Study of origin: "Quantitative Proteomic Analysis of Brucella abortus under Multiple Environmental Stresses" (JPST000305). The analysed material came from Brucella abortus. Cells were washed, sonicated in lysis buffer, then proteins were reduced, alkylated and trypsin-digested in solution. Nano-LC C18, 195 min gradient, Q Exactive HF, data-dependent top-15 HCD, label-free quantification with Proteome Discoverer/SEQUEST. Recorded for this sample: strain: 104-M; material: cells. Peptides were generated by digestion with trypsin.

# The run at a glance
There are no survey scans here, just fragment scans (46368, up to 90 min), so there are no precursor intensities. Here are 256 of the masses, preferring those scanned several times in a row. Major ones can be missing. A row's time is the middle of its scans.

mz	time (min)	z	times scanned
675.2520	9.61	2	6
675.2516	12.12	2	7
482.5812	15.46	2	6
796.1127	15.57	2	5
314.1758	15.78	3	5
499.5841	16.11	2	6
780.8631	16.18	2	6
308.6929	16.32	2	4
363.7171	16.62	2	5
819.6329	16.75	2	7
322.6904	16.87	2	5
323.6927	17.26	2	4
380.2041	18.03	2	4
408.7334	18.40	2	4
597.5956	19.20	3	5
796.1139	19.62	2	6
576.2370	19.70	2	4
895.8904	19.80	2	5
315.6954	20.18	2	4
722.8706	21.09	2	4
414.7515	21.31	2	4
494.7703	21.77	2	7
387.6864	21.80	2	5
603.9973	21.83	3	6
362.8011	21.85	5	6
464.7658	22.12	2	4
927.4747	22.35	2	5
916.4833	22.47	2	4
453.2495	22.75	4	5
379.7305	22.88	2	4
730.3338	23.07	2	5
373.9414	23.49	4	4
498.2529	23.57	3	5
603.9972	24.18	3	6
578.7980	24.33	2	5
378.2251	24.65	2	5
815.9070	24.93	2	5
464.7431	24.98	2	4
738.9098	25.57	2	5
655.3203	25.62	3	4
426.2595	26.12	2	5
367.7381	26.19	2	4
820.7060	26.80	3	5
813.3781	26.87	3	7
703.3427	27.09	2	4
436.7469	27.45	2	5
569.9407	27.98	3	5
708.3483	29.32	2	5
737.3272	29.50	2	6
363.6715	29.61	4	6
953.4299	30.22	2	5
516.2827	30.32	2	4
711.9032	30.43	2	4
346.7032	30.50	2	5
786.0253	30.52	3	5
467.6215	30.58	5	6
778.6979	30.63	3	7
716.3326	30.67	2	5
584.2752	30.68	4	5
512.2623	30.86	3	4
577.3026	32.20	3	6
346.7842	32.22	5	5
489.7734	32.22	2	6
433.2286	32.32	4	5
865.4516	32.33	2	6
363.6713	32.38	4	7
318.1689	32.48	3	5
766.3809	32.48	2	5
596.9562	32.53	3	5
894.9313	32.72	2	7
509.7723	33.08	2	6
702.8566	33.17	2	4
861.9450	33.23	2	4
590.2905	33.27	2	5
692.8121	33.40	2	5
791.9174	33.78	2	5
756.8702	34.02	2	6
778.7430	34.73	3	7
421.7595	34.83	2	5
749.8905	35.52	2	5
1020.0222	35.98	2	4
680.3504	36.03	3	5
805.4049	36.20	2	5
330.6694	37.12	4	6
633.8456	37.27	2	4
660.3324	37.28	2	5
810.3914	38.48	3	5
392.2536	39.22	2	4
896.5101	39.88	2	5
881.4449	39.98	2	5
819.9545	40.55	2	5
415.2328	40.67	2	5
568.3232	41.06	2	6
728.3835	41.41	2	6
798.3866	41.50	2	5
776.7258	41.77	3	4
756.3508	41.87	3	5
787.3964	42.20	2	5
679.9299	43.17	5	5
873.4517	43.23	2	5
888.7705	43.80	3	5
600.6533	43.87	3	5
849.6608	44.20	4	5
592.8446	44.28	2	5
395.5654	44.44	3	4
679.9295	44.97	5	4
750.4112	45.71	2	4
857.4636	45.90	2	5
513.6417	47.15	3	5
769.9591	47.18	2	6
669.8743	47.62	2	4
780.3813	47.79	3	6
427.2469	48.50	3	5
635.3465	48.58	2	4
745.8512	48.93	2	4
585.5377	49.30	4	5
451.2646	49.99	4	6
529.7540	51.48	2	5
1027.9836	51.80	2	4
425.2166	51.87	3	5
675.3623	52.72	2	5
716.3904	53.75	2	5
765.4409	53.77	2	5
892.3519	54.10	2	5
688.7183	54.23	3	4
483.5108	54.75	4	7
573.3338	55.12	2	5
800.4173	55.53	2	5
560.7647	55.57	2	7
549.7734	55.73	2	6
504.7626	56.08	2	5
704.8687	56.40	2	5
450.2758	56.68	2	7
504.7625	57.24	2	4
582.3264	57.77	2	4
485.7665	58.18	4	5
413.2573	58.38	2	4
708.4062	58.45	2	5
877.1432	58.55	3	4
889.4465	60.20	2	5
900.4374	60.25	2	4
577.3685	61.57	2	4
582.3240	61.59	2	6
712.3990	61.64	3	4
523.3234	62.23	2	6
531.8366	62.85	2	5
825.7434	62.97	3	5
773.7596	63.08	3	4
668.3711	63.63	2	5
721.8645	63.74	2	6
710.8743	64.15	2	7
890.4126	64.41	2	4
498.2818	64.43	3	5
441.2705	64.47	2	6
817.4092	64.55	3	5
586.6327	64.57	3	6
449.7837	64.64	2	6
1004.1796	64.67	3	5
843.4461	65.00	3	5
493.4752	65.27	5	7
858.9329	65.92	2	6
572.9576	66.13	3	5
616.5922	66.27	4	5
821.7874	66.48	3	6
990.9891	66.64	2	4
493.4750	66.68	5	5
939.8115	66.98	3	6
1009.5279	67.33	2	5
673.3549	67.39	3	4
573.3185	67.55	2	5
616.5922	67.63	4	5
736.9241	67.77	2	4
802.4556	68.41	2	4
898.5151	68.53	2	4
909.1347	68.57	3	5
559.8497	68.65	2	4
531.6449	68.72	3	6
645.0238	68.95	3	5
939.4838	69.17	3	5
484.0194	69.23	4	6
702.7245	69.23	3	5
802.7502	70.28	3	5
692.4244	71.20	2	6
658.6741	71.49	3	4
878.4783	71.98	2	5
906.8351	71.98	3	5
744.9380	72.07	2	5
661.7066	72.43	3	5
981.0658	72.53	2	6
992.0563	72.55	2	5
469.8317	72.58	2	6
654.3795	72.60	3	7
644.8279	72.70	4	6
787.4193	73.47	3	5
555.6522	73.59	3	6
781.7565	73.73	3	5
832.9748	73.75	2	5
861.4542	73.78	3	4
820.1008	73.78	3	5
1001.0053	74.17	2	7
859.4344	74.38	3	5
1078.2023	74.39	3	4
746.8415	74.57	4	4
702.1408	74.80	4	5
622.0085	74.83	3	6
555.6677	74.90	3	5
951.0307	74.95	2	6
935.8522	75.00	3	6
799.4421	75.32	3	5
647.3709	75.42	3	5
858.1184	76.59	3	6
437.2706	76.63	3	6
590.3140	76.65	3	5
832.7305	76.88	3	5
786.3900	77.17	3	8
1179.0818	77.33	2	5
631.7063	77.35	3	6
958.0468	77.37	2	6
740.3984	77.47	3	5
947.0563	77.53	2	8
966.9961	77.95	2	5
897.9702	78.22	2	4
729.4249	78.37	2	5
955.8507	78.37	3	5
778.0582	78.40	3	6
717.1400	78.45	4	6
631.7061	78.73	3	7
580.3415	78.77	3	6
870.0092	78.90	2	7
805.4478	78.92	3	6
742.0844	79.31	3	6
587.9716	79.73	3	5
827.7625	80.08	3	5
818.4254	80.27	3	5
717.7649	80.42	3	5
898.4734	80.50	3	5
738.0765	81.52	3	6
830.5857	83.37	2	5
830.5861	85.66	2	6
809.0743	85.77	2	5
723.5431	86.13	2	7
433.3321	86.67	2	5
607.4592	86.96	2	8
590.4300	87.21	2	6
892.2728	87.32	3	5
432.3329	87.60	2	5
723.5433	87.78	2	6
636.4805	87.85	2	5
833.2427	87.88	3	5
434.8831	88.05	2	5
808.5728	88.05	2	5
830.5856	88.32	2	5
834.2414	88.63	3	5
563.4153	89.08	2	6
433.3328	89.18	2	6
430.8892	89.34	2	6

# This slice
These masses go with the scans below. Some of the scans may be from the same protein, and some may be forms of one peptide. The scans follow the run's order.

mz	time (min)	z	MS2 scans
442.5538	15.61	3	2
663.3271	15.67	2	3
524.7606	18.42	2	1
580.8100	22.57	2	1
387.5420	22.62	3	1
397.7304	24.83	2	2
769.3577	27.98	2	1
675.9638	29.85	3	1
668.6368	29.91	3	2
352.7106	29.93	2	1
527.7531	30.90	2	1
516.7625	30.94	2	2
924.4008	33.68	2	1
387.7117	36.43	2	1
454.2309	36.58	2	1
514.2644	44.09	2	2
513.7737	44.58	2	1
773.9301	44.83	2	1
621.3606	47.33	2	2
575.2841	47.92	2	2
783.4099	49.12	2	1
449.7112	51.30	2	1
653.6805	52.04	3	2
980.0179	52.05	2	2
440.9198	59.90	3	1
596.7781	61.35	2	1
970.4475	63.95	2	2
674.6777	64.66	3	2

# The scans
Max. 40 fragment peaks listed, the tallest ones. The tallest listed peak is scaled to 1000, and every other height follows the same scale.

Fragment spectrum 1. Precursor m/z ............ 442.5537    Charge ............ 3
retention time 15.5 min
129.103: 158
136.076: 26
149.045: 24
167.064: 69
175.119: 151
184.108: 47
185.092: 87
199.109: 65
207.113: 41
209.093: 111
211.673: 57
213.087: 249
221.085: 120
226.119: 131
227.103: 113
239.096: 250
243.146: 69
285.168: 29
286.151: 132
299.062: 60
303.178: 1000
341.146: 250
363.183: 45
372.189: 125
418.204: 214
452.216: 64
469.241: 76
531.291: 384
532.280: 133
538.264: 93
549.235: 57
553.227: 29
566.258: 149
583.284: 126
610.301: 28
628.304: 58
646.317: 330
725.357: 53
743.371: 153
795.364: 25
Marked peaks: 175.119 (y1), 303.178 (y2), 418.204 (y3), 531.291 (y4), 646.317 (y5), 743.371 (y6), 372.189 (y6^2), 243.146 (b2), 469.241 (b4), 583.284 (b5), 795.364 (b7), 285.168 (y2-H2O), 286.151 (y2-NH3), 628.304 (y5-H2O), 725.357 (y6-H2O), 363.183 (y6-H2O^2), 226.119 (b2-NH3), 452.216 (b4-NH3), 566.258 (b5-NH3), 185.092 (PD-CO internal), 199.109 (PE-CO internal), 209.093 (PE-H2O internal), 213.087 (PD internal), 227.103 (PE internal), 341.146 (PEN internal), 553.227 (PENPD internal)
Peptide matches:
* NKPENPDLDQR (prob. 99%)

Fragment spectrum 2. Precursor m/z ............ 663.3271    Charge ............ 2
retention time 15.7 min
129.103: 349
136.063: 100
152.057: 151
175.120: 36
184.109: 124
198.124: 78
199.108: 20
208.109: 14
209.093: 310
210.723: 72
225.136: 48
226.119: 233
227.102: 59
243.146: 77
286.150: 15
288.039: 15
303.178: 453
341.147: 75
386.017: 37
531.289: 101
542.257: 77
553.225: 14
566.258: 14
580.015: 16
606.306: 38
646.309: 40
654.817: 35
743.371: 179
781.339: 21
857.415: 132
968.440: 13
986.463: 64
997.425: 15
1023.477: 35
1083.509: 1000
Same neutral mass as scan 1, at another charge and at about the same time. Recurring here: that scan's b2, y1, y2, y4 and y6.
Marked peaks: 175.120 (y1), 303.178 (y2), 531.289 (y4), 743.371 (y6), 857.415 (y7), 986.463 (y8), 1083.509 (y9), 542.257 (y9^2), 606.306 (y10^2), 243.146 (b2), 1023.477 (b9), 286.150 (y2-NH3), 968.440 (y8-H2O), 225.136 (b2-H2O), 226.119 (b2-NH3), 566.258 (b5-NH3), 654.817 (p-NH3^2), 199.108 (PE-CO internal), 209.093 (PE-H2O internal), 227.102 (PE internal), 341.147 (PEN internal), 553.225 (PENPD internal)
Peptide matches:
* NKPENPDLDQR (prob. 99%)

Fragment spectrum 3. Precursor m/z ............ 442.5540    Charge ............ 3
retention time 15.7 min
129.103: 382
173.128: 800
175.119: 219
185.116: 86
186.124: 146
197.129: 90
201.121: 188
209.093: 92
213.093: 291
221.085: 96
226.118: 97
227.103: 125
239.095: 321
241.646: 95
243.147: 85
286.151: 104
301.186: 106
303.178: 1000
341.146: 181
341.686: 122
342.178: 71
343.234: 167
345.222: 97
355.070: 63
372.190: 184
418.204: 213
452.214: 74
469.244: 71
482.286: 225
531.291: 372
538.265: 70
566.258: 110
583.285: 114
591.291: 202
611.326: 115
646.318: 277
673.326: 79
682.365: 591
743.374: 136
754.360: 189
Same neutral mass as scan 2, in a different charge state and at about the same time. Recurring here: that scan's b2, y1, y2, y4 and y6.
Marked peaks: 175.119 (y1), 303.178 (y2), 418.204 (y3), 531.291 (y4), 646.318 (y5), 743.374 (y6), 372.190 (y6^2), 243.147 (b2), 469.244 (b4), 583.285 (b5), 286.151 (y2-NH3), 226.118 (b2-NH3), 452.214 (b4-NH3), 566.258 (b5-NH3), 341.146 (PEN internal)
Peptide matches:
* NKPENPDLDQR (prob. 99%)
Likely interfering peptide: SIAEHGIR, charge 2, m/z 441.74; its peaks: 482.286 (y4), 538.265 (b5), 611.326 (y5), 682.365 (y6)

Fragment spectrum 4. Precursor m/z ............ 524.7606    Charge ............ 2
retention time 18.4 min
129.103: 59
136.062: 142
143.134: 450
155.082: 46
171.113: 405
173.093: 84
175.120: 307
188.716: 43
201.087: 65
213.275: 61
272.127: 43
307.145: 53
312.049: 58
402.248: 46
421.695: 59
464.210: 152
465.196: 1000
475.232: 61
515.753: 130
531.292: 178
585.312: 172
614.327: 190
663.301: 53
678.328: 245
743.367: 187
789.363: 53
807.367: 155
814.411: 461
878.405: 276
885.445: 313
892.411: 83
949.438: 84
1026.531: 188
Marked peaks: 175.120 (y1), 402.248 (y3), 531.292 (y4), 678.328 (y5), 807.367 (y6), 878.405 (y7), 949.438 (y8), 475.232 (y8^2), 171.113 (b2), 614.327 (y5-CH4SO), 743.367 (y6-CH4SO), 789.363 (y6-H2O), 814.411 (y7-CH4SO), 885.445 (y8-CH4SO), 515.753 (p-H2O^2), 272.127 (AAE internal)
Peptide matches:
* VAAEM(ox)ENLR (prob. 99%)

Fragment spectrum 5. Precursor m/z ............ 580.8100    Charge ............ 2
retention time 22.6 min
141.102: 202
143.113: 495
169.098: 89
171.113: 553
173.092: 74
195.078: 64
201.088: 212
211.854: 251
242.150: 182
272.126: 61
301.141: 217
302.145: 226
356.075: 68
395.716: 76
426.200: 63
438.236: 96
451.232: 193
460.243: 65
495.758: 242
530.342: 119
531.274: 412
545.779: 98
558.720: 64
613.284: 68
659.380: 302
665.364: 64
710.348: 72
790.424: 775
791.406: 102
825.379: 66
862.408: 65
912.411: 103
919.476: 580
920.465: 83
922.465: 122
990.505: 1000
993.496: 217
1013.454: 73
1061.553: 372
Relative to scan 4, this peptide measures about 112.10 Da heavier. Shared peaks include that scan's b2. Shifted by that mass, divided by the ion's charge: scan 4's y5 to 790.424 (y6 here), y6 to 919.476 (y7 here), y7 to 990.505 (y8 here), y8 to 1061.553 (y9 here), y8^2 to 531.274 (y9^2 here).
Marked peaks: 530.342 (y4), 659.380 (y5), 790.424 (y6), 395.716 (y6^2), 919.476 (y7), 460.243 (y7^2), 990.505 (y8), 495.758 (y8^2), 1061.553 (y9), 531.274 (y9^2), 171.113 (b2), 242.150 (b3), 451.232 (y7-H2O^2), 173.092 (AE-CO internal), 201.088 (AE internal), 272.126 (AAE internal)
Peptide matches:
* VAAEMENLRK (prob. 99%)
Likely interfering peptide: QQIEETTSDYDREK, charge 3, m/z 581.27; its peaks: 710.348 (y5), 825.379 (y6), 912.411 (y7), 1013.454 (y8)

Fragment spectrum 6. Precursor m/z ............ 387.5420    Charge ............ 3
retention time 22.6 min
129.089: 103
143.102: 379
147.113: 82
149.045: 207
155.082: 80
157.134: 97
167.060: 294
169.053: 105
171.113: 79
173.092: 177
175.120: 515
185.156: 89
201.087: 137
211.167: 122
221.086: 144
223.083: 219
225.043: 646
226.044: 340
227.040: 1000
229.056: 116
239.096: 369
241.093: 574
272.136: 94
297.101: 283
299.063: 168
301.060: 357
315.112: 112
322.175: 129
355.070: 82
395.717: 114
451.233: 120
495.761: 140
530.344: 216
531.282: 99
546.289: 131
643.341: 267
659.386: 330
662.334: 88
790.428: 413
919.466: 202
Same neutral mass as scan 5, in a different charge state and at about the same time. Shared peaks include that scan's b2, y4, y5, y6, y6^2, y7, y8^2 and y9^2.
Marked peaks: 147.113 (y1), 530.344 (y4), 659.386 (y5), 790.428 (y6), 395.717 (y6^2), 919.466 (y7), 495.761 (y8^2), 531.282 (y9^2), 171.113 (b2), 451.233 (y7-H2O^2)
Peptide matches:
* VAAEMENLRK (prob. 99%)

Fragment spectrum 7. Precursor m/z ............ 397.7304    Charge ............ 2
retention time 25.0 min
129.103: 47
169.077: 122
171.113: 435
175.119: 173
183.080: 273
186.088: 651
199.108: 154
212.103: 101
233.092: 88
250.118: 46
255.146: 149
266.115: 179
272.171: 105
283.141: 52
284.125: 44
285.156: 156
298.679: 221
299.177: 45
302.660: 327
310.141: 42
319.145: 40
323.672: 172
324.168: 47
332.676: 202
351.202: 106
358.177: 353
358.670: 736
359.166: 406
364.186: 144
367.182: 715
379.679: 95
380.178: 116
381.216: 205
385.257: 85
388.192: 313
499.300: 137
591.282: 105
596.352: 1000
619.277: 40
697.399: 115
Marked peaks: 175.119 (y1), 272.171 (y2), 385.257 (y3), 499.300 (y4), 596.352 (y5), 298.679 (y5^2), 697.399 (y6), 199.108 (b2), 255.146 (y2-NH3), 171.113 (a2)
Peptide matches:
* PTPNLPR (prob. 99%)

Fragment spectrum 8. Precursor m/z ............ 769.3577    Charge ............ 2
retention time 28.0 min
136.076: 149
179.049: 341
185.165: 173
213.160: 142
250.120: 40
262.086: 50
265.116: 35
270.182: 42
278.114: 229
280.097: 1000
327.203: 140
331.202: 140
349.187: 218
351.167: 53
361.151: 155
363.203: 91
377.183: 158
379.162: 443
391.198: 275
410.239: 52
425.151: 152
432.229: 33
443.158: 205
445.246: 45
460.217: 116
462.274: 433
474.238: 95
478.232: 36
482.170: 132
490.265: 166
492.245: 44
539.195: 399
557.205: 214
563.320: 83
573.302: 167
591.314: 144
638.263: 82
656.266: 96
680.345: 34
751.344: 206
Marked peaks: no ion series assigned
Peptide matches: no peptide assigned

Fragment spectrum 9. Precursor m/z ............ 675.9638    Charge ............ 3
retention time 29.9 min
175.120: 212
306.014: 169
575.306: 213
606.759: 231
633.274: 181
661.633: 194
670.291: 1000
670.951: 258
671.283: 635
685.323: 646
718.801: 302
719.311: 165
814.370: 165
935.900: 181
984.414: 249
Marked peaks: 175.120 (y1), 606.759 (y11^2), 671.283 (y12^2), 685.323 (b7), 814.370 (b8), 718.801 (b14^2), 670.291 (p-NH3^3)
Peptide matches:
* RAEAAADEAEGEVDETANR with a sodium ion in place of a proton (+21.982 Da) (unlocalised) (prob. 40%)

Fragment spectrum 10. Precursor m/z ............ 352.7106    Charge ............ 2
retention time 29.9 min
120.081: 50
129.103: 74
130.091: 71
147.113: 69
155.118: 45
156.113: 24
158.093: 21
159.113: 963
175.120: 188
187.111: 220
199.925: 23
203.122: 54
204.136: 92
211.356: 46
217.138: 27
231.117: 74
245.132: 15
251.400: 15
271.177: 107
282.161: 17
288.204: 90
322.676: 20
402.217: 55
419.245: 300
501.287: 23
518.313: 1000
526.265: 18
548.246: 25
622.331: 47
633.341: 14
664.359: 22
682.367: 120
Marked peaks: no ion series assigned
Peptide matches: no confident match

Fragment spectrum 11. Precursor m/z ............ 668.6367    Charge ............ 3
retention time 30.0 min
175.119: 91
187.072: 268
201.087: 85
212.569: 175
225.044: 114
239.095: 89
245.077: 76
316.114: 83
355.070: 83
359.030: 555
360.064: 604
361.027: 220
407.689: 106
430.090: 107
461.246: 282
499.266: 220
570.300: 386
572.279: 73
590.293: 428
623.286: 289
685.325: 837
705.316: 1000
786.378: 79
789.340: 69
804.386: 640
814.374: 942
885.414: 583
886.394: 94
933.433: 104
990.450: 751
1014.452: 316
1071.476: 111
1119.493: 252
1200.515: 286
Marked peaks: 175.119 (y1), 461.246 (y4), 590.293 (y5), 705.316 (y6), 804.386 (y7), 933.433 (y8), 990.450 (y9), 1119.493 (y10), 499.266 (b5), 570.300 (b6), 685.325 (b7), 814.374 (b8), 407.689 (b8^2), 885.414 (b9), 1014.452 (b10), 1071.476 (b11), 1200.515 (b12), 572.279 (y5-H2O), 786.378 (y7-H2O), 187.072 (AD internal), 201.087 (AE internal), 245.077 (DE internal), 316.114 (ADE internal)
Peptide matches:
* RAEAAADEAEGEVDETANR (prob. 99%)

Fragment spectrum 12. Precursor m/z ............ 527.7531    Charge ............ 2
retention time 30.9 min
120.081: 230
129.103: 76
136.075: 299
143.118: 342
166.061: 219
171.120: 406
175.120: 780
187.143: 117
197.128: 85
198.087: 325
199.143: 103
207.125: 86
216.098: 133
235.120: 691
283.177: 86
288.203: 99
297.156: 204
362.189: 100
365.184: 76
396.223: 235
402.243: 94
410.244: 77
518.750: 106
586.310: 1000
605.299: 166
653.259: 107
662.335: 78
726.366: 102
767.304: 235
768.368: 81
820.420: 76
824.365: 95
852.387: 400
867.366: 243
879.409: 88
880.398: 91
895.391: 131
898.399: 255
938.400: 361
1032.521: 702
Marked peaks: 175.120 (y1), 288.203 (y2), 402.243 (y3), 662.335 (y5), 653.259 (b6), 767.304 (b7), 880.398 (b8), 867.366 (y7-NH3), 938.400 (y8-NH3), 143.118 (a2), 852.387 (a8), 518.750 (p-H2O^2)
Peptide matches:
* VAAEMENLR and a sodium ion in place of a proton (+21.982 Da), position not fixed by the fragments (prob. 90%)

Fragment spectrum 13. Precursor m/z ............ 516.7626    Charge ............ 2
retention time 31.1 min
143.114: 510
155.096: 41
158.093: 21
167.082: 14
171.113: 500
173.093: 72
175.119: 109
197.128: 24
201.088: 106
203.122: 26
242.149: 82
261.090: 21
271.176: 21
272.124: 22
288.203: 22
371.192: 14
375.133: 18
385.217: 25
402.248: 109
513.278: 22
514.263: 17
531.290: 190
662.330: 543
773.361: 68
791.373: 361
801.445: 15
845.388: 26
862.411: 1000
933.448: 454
Relative to scan 4, the neutral mass is about 16.00 Da lighter. Shared peaks include scan 4's b2, y1, y3 and y4. Moved by the same mass: that scan's y5 to 662.330, y6 to 791.373, y7 to 862.411, y8 to 933.448.
Marked peaks: 175.119 (y1), 288.203 (y2), 402.248 (y3), 531.290 (y4), 662.330 (y5), 791.373 (y6), 862.411 (y7), 933.448 (y8), 171.113 (b2), 242.149 (b3), 371.192 (b4), 158.093 (y1-NH3), 271.176 (y2-NH3), 385.217 (y3-NH3), 513.278 (y4-H2O), 514.263 (y4-NH3), 773.361 (y6-H2O), 845.388 (y7-NH3), 173.093 (AE-CO internal), 201.088 (AE internal), 261.090 (EM internal), 272.124 (AAE internal), 375.133 (MEN internal)
Peptide matches:
* VAAEMENLR (prob. 99%)

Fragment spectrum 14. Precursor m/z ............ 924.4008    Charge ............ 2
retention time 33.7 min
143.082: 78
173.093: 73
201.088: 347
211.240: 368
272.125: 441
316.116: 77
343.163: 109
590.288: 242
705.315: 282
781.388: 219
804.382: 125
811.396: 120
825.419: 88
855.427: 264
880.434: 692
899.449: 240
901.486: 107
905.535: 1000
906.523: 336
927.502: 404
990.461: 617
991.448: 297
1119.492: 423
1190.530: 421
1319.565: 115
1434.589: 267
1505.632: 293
Against scan 11, this peptide measures about 156.10 Da lighter. Shared peaks include that scan's y5, y6, y7, y9 and y10. Shifted by that mass: that scan's b5 to 343.163 (b4 here).
Marked peaks: 590.288 (y5), 705.315 (y6), 804.382 (y7), 990.461 (y9), 1119.492 (y10), 1190.530 (y11), 1319.565 (y12), 1434.589 (y13), 1505.632 (y14), 201.088 (b2), 272.125 (b3), 343.163 (b4), 173.093 (a2), 143.082 (AA internal), 316.116 (ADE internal)
Peptide matches:
* AEAAADEAEGEVDETANR (prob. 99%)

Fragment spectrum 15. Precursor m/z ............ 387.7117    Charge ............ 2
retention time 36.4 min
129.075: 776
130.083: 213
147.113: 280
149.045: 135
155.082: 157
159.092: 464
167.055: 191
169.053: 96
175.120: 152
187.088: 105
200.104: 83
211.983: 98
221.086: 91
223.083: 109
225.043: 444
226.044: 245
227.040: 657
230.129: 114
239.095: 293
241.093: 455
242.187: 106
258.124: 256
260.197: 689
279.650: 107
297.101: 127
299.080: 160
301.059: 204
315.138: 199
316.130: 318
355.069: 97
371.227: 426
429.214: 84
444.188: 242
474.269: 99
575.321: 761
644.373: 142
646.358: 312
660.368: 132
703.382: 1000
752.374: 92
Marked peaks: 147.113 (y1), 260.197 (y2), 575.321 (y4), 646.358 (y5), 703.382 (y6), 200.104 (b3), 242.187 (y2-H2O), 371.227 (y3-H2O), 279.650 (y4-NH3^2), 429.214 (WEL internal), 444.188 (GAWE internal), 159.092 (immonium W)
Peptide matches:
* AGAWELK (prob. 99%)

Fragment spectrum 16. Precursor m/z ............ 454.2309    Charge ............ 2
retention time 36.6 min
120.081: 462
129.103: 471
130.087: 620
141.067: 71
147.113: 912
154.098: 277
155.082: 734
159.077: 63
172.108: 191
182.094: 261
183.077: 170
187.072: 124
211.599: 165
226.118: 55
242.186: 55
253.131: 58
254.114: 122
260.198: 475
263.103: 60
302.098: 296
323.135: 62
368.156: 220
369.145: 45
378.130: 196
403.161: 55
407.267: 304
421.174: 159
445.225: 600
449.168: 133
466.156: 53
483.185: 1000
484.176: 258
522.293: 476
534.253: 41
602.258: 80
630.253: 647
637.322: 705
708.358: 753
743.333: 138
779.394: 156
Marked peaks: 147.113 (y1), 260.198 (y2), 407.267 (y3), 522.293 (y4), 637.322 (y5), 708.358 (y6), 779.394 (y7), 129.103 (y1-H2O), 130.087 (y1-NH3), 242.186 (y2-H2O), 182.094 (b2-H2O), 183.077 (b2-NH3), 253.131 (b3-H2O), 254.114 (b3-NH3), 368.156 (b4-H2O), 369.145 (b4-NH3), 483.185 (b5-H2O), 630.253 (b6-H2O), 743.333 (b7-H2O), 172.108 (a2), 445.225 (p-H2O^2), 159.077 (AD-CO internal), 187.072 (AD internal), 263.103 (DF internal), 302.098 (ADD internal), 378.130 (DDF internal), 449.168 (ADDF internal), 120.081 (immonium F)
Peptide matches:
* QAADDFLK (prob. 99%)

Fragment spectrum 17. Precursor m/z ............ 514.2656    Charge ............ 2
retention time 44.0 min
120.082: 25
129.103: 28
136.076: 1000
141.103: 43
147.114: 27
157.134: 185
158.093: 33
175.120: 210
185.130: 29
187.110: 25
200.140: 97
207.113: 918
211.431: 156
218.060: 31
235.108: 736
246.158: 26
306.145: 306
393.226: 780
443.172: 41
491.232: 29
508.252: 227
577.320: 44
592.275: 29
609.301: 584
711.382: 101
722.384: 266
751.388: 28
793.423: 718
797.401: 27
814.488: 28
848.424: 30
Marked peaks: 175.120 (y1), 246.158 (y2), 393.226 (y3), 508.252 (y4), 609.301 (y5), 722.384 (y6), 793.423 (y7), 235.108 (b2), 306.145 (b3), 158.093 (y1-NH3), 592.275 (y5-NH3), 207.113 (a2), 157.134 (AI-CO internal), 185.130 (AI internal), 120.082 (immonium F), 136.076 (immonium Y)
Peptide matches:
* AYAITN(deam)FAR (prob. 99%)

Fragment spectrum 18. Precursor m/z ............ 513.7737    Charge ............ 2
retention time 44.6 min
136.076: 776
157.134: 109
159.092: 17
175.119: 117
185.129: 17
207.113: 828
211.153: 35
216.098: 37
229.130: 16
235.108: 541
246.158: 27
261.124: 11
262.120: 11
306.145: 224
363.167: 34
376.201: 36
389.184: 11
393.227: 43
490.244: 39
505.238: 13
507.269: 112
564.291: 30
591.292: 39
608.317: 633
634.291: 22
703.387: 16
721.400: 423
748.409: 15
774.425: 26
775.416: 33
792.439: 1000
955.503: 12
Compared with scan 17, this peptide measures about 0.98 Da lighter. Recurring here: scan 17's b2, b3, y1, y2 and y3. Moved by the same mass: that scan's y4 to 507.269, y5 to 608.317, y6 to 721.400, y7 to 792.439.
Marked peaks: 175.119 (y1), 246.158 (y2), 393.227 (y3), 507.269 (y4), 608.317 (y5), 721.400 (y6), 792.439 (y7), 955.503 (y8), 235.108 (b2), 306.145 (b3), 229.130 (y2-NH3), 376.201 (y3-NH3), 490.244 (y4-NH3), 591.292 (y5-NH3), 703.387 (y6-H2O), 774.425 (y7-H2O), 775.416 (y7-NH3), 207.113 (a2), 157.134 (AI-CO internal), 185.129 (AI internal), 216.098 (TN internal), 262.120 (NF internal), 363.167 (TNF internal), 136.076 (immonium Y)
Peptide matches:
* AYAITNFAR (prob. 99%)

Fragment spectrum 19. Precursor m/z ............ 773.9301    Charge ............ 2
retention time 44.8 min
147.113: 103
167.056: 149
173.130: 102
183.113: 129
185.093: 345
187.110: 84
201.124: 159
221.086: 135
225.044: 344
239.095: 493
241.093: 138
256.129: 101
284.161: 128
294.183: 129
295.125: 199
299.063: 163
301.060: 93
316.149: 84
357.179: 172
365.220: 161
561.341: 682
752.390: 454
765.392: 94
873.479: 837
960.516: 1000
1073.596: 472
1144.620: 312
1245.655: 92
Marked peaks: no ion series assigned
Peptide matches: no reliable match

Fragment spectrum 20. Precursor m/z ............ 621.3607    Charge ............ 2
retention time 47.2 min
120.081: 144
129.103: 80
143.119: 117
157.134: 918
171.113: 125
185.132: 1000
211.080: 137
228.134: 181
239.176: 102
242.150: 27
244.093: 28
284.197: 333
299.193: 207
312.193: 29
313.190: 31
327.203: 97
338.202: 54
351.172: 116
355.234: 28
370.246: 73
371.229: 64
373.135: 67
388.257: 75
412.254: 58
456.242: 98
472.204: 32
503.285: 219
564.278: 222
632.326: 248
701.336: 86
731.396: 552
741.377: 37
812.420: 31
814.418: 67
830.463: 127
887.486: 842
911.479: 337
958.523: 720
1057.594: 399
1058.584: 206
Marked peaks: 388.257 (y3), 503.285 (y4), 632.326 (y5), 731.396 (y6), 830.463 (y7), 887.486 (y8), 958.523 (y9), 1057.594 (y10), 185.132 (b2), 284.197 (b3), 355.234 (b4), 412.254 (b5), 129.103 (y1-H2O), 370.246 (y3-H2O), 371.229 (y3-NH3), 157.134 (a2), 143.119 (VA-CO internal), 171.113 (VA internal), 228.134 (VAG internal), 242.150 (QL internal), 244.093 (DQ internal), 327.203 (VAGV internal), 373.135 (EDQ internal), 472.204 (VEDQ internal)
Peptide matches:
* AIVAGVVEDQLK (prob. 99%)
Likely interfering peptide: IAFPLHPEYR, charge 2, m/z 621.84; its peaks: 564.278 (y4), 701.336 (y5), 814.418 (y6), 911.479 (y7)

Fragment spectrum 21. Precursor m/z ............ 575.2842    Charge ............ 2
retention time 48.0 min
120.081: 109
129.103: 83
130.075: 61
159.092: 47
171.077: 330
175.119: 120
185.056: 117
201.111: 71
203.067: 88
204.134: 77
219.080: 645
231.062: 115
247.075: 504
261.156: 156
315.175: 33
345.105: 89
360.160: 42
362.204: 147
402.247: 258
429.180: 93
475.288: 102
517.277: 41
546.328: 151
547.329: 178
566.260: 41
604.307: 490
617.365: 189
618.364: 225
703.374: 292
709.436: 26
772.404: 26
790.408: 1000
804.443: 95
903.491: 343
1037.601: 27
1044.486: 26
Marked peaks: 175.119 (y1), 402.247 (y3), 517.277 (y4), 604.307 (y5), 703.374 (y6), 790.408 (y7), 903.491 (y8), 247.075 (b2), 360.160 (b3), 772.404 (y7-H2O), 429.180 (b4-H2O), 219.080 (a2), 185.056 (SD-H2O internal), 203.067 (SD internal)
Peptide matches:
* DMLSVSDNLR (prob. 99%)

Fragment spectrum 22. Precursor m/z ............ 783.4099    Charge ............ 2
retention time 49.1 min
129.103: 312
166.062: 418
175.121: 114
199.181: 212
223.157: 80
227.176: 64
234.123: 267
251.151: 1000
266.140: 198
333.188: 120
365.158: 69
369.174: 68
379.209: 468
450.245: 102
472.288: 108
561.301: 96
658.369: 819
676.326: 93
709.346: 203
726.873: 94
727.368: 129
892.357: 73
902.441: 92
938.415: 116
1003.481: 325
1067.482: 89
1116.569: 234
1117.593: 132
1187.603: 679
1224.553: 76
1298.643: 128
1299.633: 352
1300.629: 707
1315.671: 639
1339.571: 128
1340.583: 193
Marked peaks: 175.121 (y1), 472.288 (y4), 658.369 (y5), 902.441 (y7), 1003.481 (y8), 1116.569 (y9), 1187.603 (y10), 1315.671 (y11), 726.873 (y12^2), 251.151 (b2), 379.209 (b3), 450.245 (b4), 1298.643 (y11-NH3), 223.157 (a2), 727.368 (y12^2 M+1)
Peptide matches:
* IHQALTEDWPLSR (prob. 99%)

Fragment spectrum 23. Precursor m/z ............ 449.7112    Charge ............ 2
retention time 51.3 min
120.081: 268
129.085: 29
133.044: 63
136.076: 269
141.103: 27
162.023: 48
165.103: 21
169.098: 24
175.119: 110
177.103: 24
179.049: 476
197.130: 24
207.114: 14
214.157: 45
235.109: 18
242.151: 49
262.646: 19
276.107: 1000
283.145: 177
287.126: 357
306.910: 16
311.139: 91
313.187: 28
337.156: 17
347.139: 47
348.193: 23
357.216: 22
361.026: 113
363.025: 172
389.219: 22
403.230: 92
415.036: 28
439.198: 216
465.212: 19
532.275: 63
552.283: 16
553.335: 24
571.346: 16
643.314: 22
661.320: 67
Marked peaks: no ion series assigned
Peptide matches: no confident match

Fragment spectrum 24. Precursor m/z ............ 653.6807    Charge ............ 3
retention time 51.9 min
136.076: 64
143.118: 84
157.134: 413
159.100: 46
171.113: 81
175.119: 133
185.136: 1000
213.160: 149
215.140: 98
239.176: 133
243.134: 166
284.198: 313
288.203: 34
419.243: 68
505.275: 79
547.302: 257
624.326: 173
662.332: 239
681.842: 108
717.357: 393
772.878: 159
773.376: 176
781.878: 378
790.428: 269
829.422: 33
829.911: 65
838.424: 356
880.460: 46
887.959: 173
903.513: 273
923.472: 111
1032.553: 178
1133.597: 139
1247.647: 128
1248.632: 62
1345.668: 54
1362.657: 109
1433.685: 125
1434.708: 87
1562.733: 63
Marked peaks: 175.119 (y1), 288.203 (y2), 419.243 (y3), 547.302 (y4), 662.332 (y5), 790.428 (y6), 903.513 (y7), 1032.553 (y8), 1133.597 (y9), 1247.647 (y10), 624.326 (y10^2), 1362.657 (y11), 681.842 (y11^2), 717.357 (y12^2), 1562.733 (y13), 781.878 (y13^2), 838.424 (y14^2), 887.959 (y15^2), 923.472 (y16^2), 284.198 (b3), 772.878 (y13-H2O^2), 773.376 (y13-NH3^2), 829.422 (y14-H2O^2), 829.911 (y14-NH3^2), 157.134 (a2), 143.118 (AV-CO internal), 171.113 (AV internal), 213.160 (VL internal), 215.140 (LE-CO internal), 243.134 (LE internal)
Peptide matches:
* IAVLEADNTELKDQMLR (prob. 99%)

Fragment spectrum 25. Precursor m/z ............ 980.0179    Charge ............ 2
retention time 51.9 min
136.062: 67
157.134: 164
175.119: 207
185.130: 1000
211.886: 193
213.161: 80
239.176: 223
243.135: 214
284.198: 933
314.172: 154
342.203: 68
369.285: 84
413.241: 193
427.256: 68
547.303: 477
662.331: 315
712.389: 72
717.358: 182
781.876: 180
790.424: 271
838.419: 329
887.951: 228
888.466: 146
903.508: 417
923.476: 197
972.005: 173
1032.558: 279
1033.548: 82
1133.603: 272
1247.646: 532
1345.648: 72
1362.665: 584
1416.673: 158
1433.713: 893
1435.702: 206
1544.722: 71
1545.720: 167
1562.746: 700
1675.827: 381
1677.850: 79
The same neutral mass as scan 24, in a different charge state and at about the same time. The peaks in common include scan 24's y10, y11, y12^2, y13, y13^2, y14^2, y15^2 and y16^2.
Marked peaks: 175.119 (y1), 547.303 (y4), 662.331 (y5), 790.424 (y6), 903.508 (y7), 1032.558 (y8), 1133.603 (y9), 1247.646 (y10), 1362.665 (y11), 1433.713 (y12), 717.358 (y12^2), 1562.746 (y13), 781.876 (y13^2), 1675.827 (y14), 838.419 (y14^2), 887.951 (y15^2), 923.476 (y16^2), 185.130 (b2), 284.198 (b3), 712.389 (b7), 1345.648 (y11-NH3), 1416.673 (y12-NH3), 1544.722 (y13-H2O), 1545.720 (y13-NH3), 157.134 (a2), 213.161 (VL internal), 243.135 (LE internal), 314.172 (LEA internal), 342.203 (VLE internal), 413.241 (AVLE internal)
Peptide matches:
* IAVLEADNTELKDQMLR (prob. 99%)

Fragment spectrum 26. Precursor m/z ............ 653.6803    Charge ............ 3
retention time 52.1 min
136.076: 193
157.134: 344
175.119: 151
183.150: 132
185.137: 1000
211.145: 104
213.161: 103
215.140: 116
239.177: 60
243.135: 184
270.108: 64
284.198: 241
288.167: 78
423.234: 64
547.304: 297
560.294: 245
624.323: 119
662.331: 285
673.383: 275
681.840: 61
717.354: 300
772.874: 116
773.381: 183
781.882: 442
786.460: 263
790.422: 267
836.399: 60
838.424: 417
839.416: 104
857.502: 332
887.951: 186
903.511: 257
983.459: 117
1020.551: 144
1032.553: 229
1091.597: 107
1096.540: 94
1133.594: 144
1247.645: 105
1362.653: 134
The same precursor as scan 24 and at about the same time. Recurring here: that scan's y9, y10, y10^2, y11^2, y12^2, y13^2, y14^2 and y15^2.
Marked peaks: 175.119 (y1), 547.304 (y4), 662.331 (y5), 790.422 (y6), 903.511 (y7), 1032.553 (y8), 1133.594 (y9), 1247.645 (y10), 624.323 (y10^2), 681.840 (y11^2), 717.354 (y12^2), 781.882 (y13^2), 838.424 (y14^2), 887.951 (y15^2), 284.198 (b3), 772.874 (y13-H2O^2), 157.134 (a2), 213.161 (VL internal), 215.140 (LE-CO internal), 243.135 (LE internal), 773.381 (y13-H2O^2 M+1)
Peptide matches:
* IAVLEADNTELKDQMLR (prob. 99%)

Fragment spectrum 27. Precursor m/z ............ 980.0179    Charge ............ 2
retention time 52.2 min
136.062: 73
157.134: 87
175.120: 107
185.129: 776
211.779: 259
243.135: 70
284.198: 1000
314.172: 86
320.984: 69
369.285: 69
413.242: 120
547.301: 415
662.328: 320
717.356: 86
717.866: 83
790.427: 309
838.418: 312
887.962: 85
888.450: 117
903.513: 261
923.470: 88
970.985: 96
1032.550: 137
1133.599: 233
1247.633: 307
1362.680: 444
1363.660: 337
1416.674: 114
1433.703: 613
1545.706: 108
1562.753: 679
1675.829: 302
The same precursor as scan 25 and at about the same time. Shared peaks include that scan's y11, y12, y12^2, y13, y14, y14^2, y15^2 and y16^2.
Marked peaks: 175.120 (y1), 547.301 (y4), 662.328 (y5), 790.427 (y6), 903.513 (y7), 1032.550 (y8), 1133.599 (y9), 1247.633 (y10), 1362.680 (y11), 1433.703 (y12), 717.356 (y12^2), 1562.753 (y13), 1675.829 (y14), 838.418 (y14^2), 887.962 (y15^2), 923.470 (y16^2), 185.129 (b2), 284.198 (b3), 1416.674 (y12-NH3), 1545.706 (y13-NH3), 157.134 (a2), 243.135 (LE internal), 314.172 (LEA internal), 413.242 (AVLE internal)
Peptide matches:
* IAVLEADNTELKDQMLR (prob. 99%)

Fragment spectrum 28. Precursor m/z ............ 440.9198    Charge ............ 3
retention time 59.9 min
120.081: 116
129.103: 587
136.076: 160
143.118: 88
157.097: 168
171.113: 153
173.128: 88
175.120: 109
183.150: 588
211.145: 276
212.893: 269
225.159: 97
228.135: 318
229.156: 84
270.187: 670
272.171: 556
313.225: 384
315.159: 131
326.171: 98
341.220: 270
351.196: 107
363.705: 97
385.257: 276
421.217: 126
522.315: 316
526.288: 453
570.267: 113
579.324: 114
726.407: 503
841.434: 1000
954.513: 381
Marked peaks: 175.120 (y1), 272.171 (y2), 385.257 (y3), 522.315 (y4), 726.407 (y6), 363.705 (y6^2), 841.434 (y7), 421.217 (y7^2), 954.513 (y8), 526.288 (y9^2), 351.196 (y9^3), 157.097 (b2), 129.103 (a2), 183.150 (IP-CO internal), 211.145 (IP internal), 326.171 (PLD internal), 120.081 (immonium F)
Peptide matches:
* GVIPLDGFHIPR (prob. 99%)

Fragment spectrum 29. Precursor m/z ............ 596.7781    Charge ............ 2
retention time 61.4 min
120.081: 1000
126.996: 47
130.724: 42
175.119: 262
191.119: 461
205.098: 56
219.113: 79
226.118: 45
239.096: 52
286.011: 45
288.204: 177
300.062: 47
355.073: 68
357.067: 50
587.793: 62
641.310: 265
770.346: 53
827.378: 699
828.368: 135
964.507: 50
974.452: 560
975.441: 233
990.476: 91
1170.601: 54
Marked peaks: 175.119 (y1), 641.310 (y5), 770.346 (y6), 827.378 (y7), 974.452 (y8), 219.113 (b2), 191.119 (a2), 205.098 (FG internal), 120.081 (immonium F)
Peptide matches:
* AFFGESMFTR (prob. 99%)

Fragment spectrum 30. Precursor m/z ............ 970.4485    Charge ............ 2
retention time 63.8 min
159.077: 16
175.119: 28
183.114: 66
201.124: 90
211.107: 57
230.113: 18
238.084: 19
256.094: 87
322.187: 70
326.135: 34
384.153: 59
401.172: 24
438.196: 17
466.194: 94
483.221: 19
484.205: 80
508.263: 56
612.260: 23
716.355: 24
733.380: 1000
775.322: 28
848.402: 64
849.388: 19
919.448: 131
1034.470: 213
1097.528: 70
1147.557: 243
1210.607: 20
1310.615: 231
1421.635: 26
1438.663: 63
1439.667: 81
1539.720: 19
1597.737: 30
Marked peaks: 175.119 (y1), 322.187 (y2), 508.263 (y3), 733.380 (y5), 848.402 (y6), 919.448 (y7), 1034.470 (y8), 1147.557 (y9), 1310.615 (y10), 1438.663 (y11), 1539.720 (y12), 401.172 (b4), 716.355 (y5-NH3), 1421.635 (y11-NH3), 211.107 (b2-H2O), 326.135 (b3-H2O), 484.205 (b5-H2O), 612.260 (b6-H2O), 775.322 (b7-H2O), 201.124 (a2), 159.077 (GT internal), 230.113 (TQ internal), 1439.667 (y11 M+1)
Peptide matches:
* EVDGTQYLDADPQWFR (prob. 99%)

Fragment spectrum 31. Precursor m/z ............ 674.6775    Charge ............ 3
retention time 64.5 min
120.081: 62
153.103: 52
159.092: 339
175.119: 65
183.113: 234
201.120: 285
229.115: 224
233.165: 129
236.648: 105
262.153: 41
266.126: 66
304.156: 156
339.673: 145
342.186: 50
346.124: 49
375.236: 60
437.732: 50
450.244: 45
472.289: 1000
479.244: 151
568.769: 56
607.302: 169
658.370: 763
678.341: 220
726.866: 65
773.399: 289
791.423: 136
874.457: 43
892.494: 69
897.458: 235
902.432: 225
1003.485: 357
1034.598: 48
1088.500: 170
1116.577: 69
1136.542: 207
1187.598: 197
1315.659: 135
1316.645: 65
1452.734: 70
Relative to scan 22, the neutral mass is about 456.21 Da heavier. Shared peaks include that scan's y4, y5, y7, y8, y9, y10, y11 and y12^2.
Marked peaks: 175.119 (y1), 262.153 (y2), 375.236 (y3), 472.289 (y4), 236.648 (y4^2), 658.370 (y5), 773.399 (y6), 902.432 (y7), 1003.485 (y8), 1116.577 (y9), 1187.598 (y10), 1315.659 (y11), 1452.734 (y12), 726.866 (y12^2), 897.458 (y15^2), 229.115 (b2), 201.120 (a2), 266.126 (HQ internal), 342.186 (PMI internal), 346.124 (TED internal), 450.244 (IHQA internal), 479.244 (PMIH internal), 607.302 (PMIHQ internal), 678.341 (PMIHQA internal), 159.092 (immonium W)
Peptide matches:
* LDPMIHQALTEDWPLSR (prob. 99%)

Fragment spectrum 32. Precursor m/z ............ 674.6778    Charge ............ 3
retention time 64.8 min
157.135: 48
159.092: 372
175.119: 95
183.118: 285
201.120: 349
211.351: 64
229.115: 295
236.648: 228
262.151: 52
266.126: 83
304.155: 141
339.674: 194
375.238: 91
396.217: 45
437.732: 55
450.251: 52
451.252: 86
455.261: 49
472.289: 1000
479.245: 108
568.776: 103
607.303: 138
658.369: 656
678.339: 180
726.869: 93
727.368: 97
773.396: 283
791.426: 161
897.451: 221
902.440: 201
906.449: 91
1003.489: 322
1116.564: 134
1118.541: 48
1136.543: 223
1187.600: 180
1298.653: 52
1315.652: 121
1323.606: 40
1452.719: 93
The same precursor as scan 31 and at about the same time. Recurring here: that scan's y7, y8, y9, y10, y11, y12, y12^2 and y15^2.
Marked peaks: 175.119 (y1), 262.151 (y2), 375.238 (y3), 472.289 (y4), 236.648 (y4^2), 658.369 (y5), 773.396 (y6), 902.440 (y7), 1003.489 (y8), 1116.564 (y9), 1187.600 (y10), 1315.652 (y11), 1452.719 (y12), 726.869 (y12^2), 897.451 (y15^2), 229.115 (b2), 906.449 (b8), 455.261 (y4-NH3), 1298.653 (y11-NH3), 201.120 (a2), 266.126 (HQ internal), 479.245 (PMIH internal), 607.303 (PMIHQ internal), 678.339 (PMIHQA internal), 159.092 (immonium W), 727.368 (y12^2 M+1)
Peptide matches:
* LDPMIHQALTEDWPLSR (prob. 99%)

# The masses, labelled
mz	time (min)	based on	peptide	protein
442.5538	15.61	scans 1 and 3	NKPENPDLDQR	grpE
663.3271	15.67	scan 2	NKPENPDLDQR	grpE
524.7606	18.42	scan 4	VAAEM(ox)ENLR	grpE
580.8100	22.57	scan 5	VAAEMENLRK	grpE
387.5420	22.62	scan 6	VAAEMENLRK	grpE
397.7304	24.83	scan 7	PTPNLPR	nusB
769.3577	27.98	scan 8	unassigned	-
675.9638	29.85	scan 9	RAEAAADEAEGEVDETANR with a sodium ion in place of a proton (+21.982 Da) (unlocalised) (only a guess)	grpE, if the peptide is right
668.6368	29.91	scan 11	RAEAAADEAEGEVDETANR	grpE
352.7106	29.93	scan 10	unassigned	-
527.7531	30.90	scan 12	VAAEMENLR plus a sodium ion in place of a proton (+21.982 Da), site not determined	grpE
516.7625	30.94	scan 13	VAAEMENLR	grpE
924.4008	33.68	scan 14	AEAAADEAEGEVDETANR	grpE
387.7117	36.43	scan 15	AGAWELK	nusB
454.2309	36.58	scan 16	QAADDFLK	grpE
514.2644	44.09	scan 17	AYAITN(deam)FAR	grpE
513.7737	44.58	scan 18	AYAITNFAR	grpE
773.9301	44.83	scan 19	unassigned	-
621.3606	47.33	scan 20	AIVAGVVEDQLK	nusB
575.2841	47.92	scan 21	DMLSVSDNLR	grpE
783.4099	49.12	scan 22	IHQALTEDWPLSR	nusB
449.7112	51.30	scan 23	unassigned	-
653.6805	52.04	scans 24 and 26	IAVLEADNTELKDQMLR	grpE
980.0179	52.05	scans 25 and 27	IAVLEADNTELKDQMLR	grpE
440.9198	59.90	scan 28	GVIPLDGFHIPR	aat
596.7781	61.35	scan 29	AFFGESMFTR	aat
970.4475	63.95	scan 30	EVDGTQYLDADPQWFR	nusB
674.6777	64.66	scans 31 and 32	LDPMIHQALTEDWPLSR	nusB

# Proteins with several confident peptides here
- Scans 1, 2, 3, 4, 5, 6, 11, 12, 13, 14, 16, 17, 18, 21, 24, 25, 26 and 27: 9 peptides of Protein GrpE (grpE, Q57FK5). These scans cover residues 6-16, 29-36, 39-84 and 95-113 of its 226 residues. Scan 9 may belong here too.
- Scans 7, 15, 20, 22, 30, 31 and 32: 6 peptides of Transcription antitermination protein NusB (nusB, Q57DY0). These scans cover residues 9-15, 56-100 and 111-117 of its 171 residues.
- Scans 28 and 29: 2 peptides of Leucyl/phenylalanyl-tRNA--protein transferase (aat, Q57DK4). These scans cover residues 46-57 and 135-144 of its 204 residues.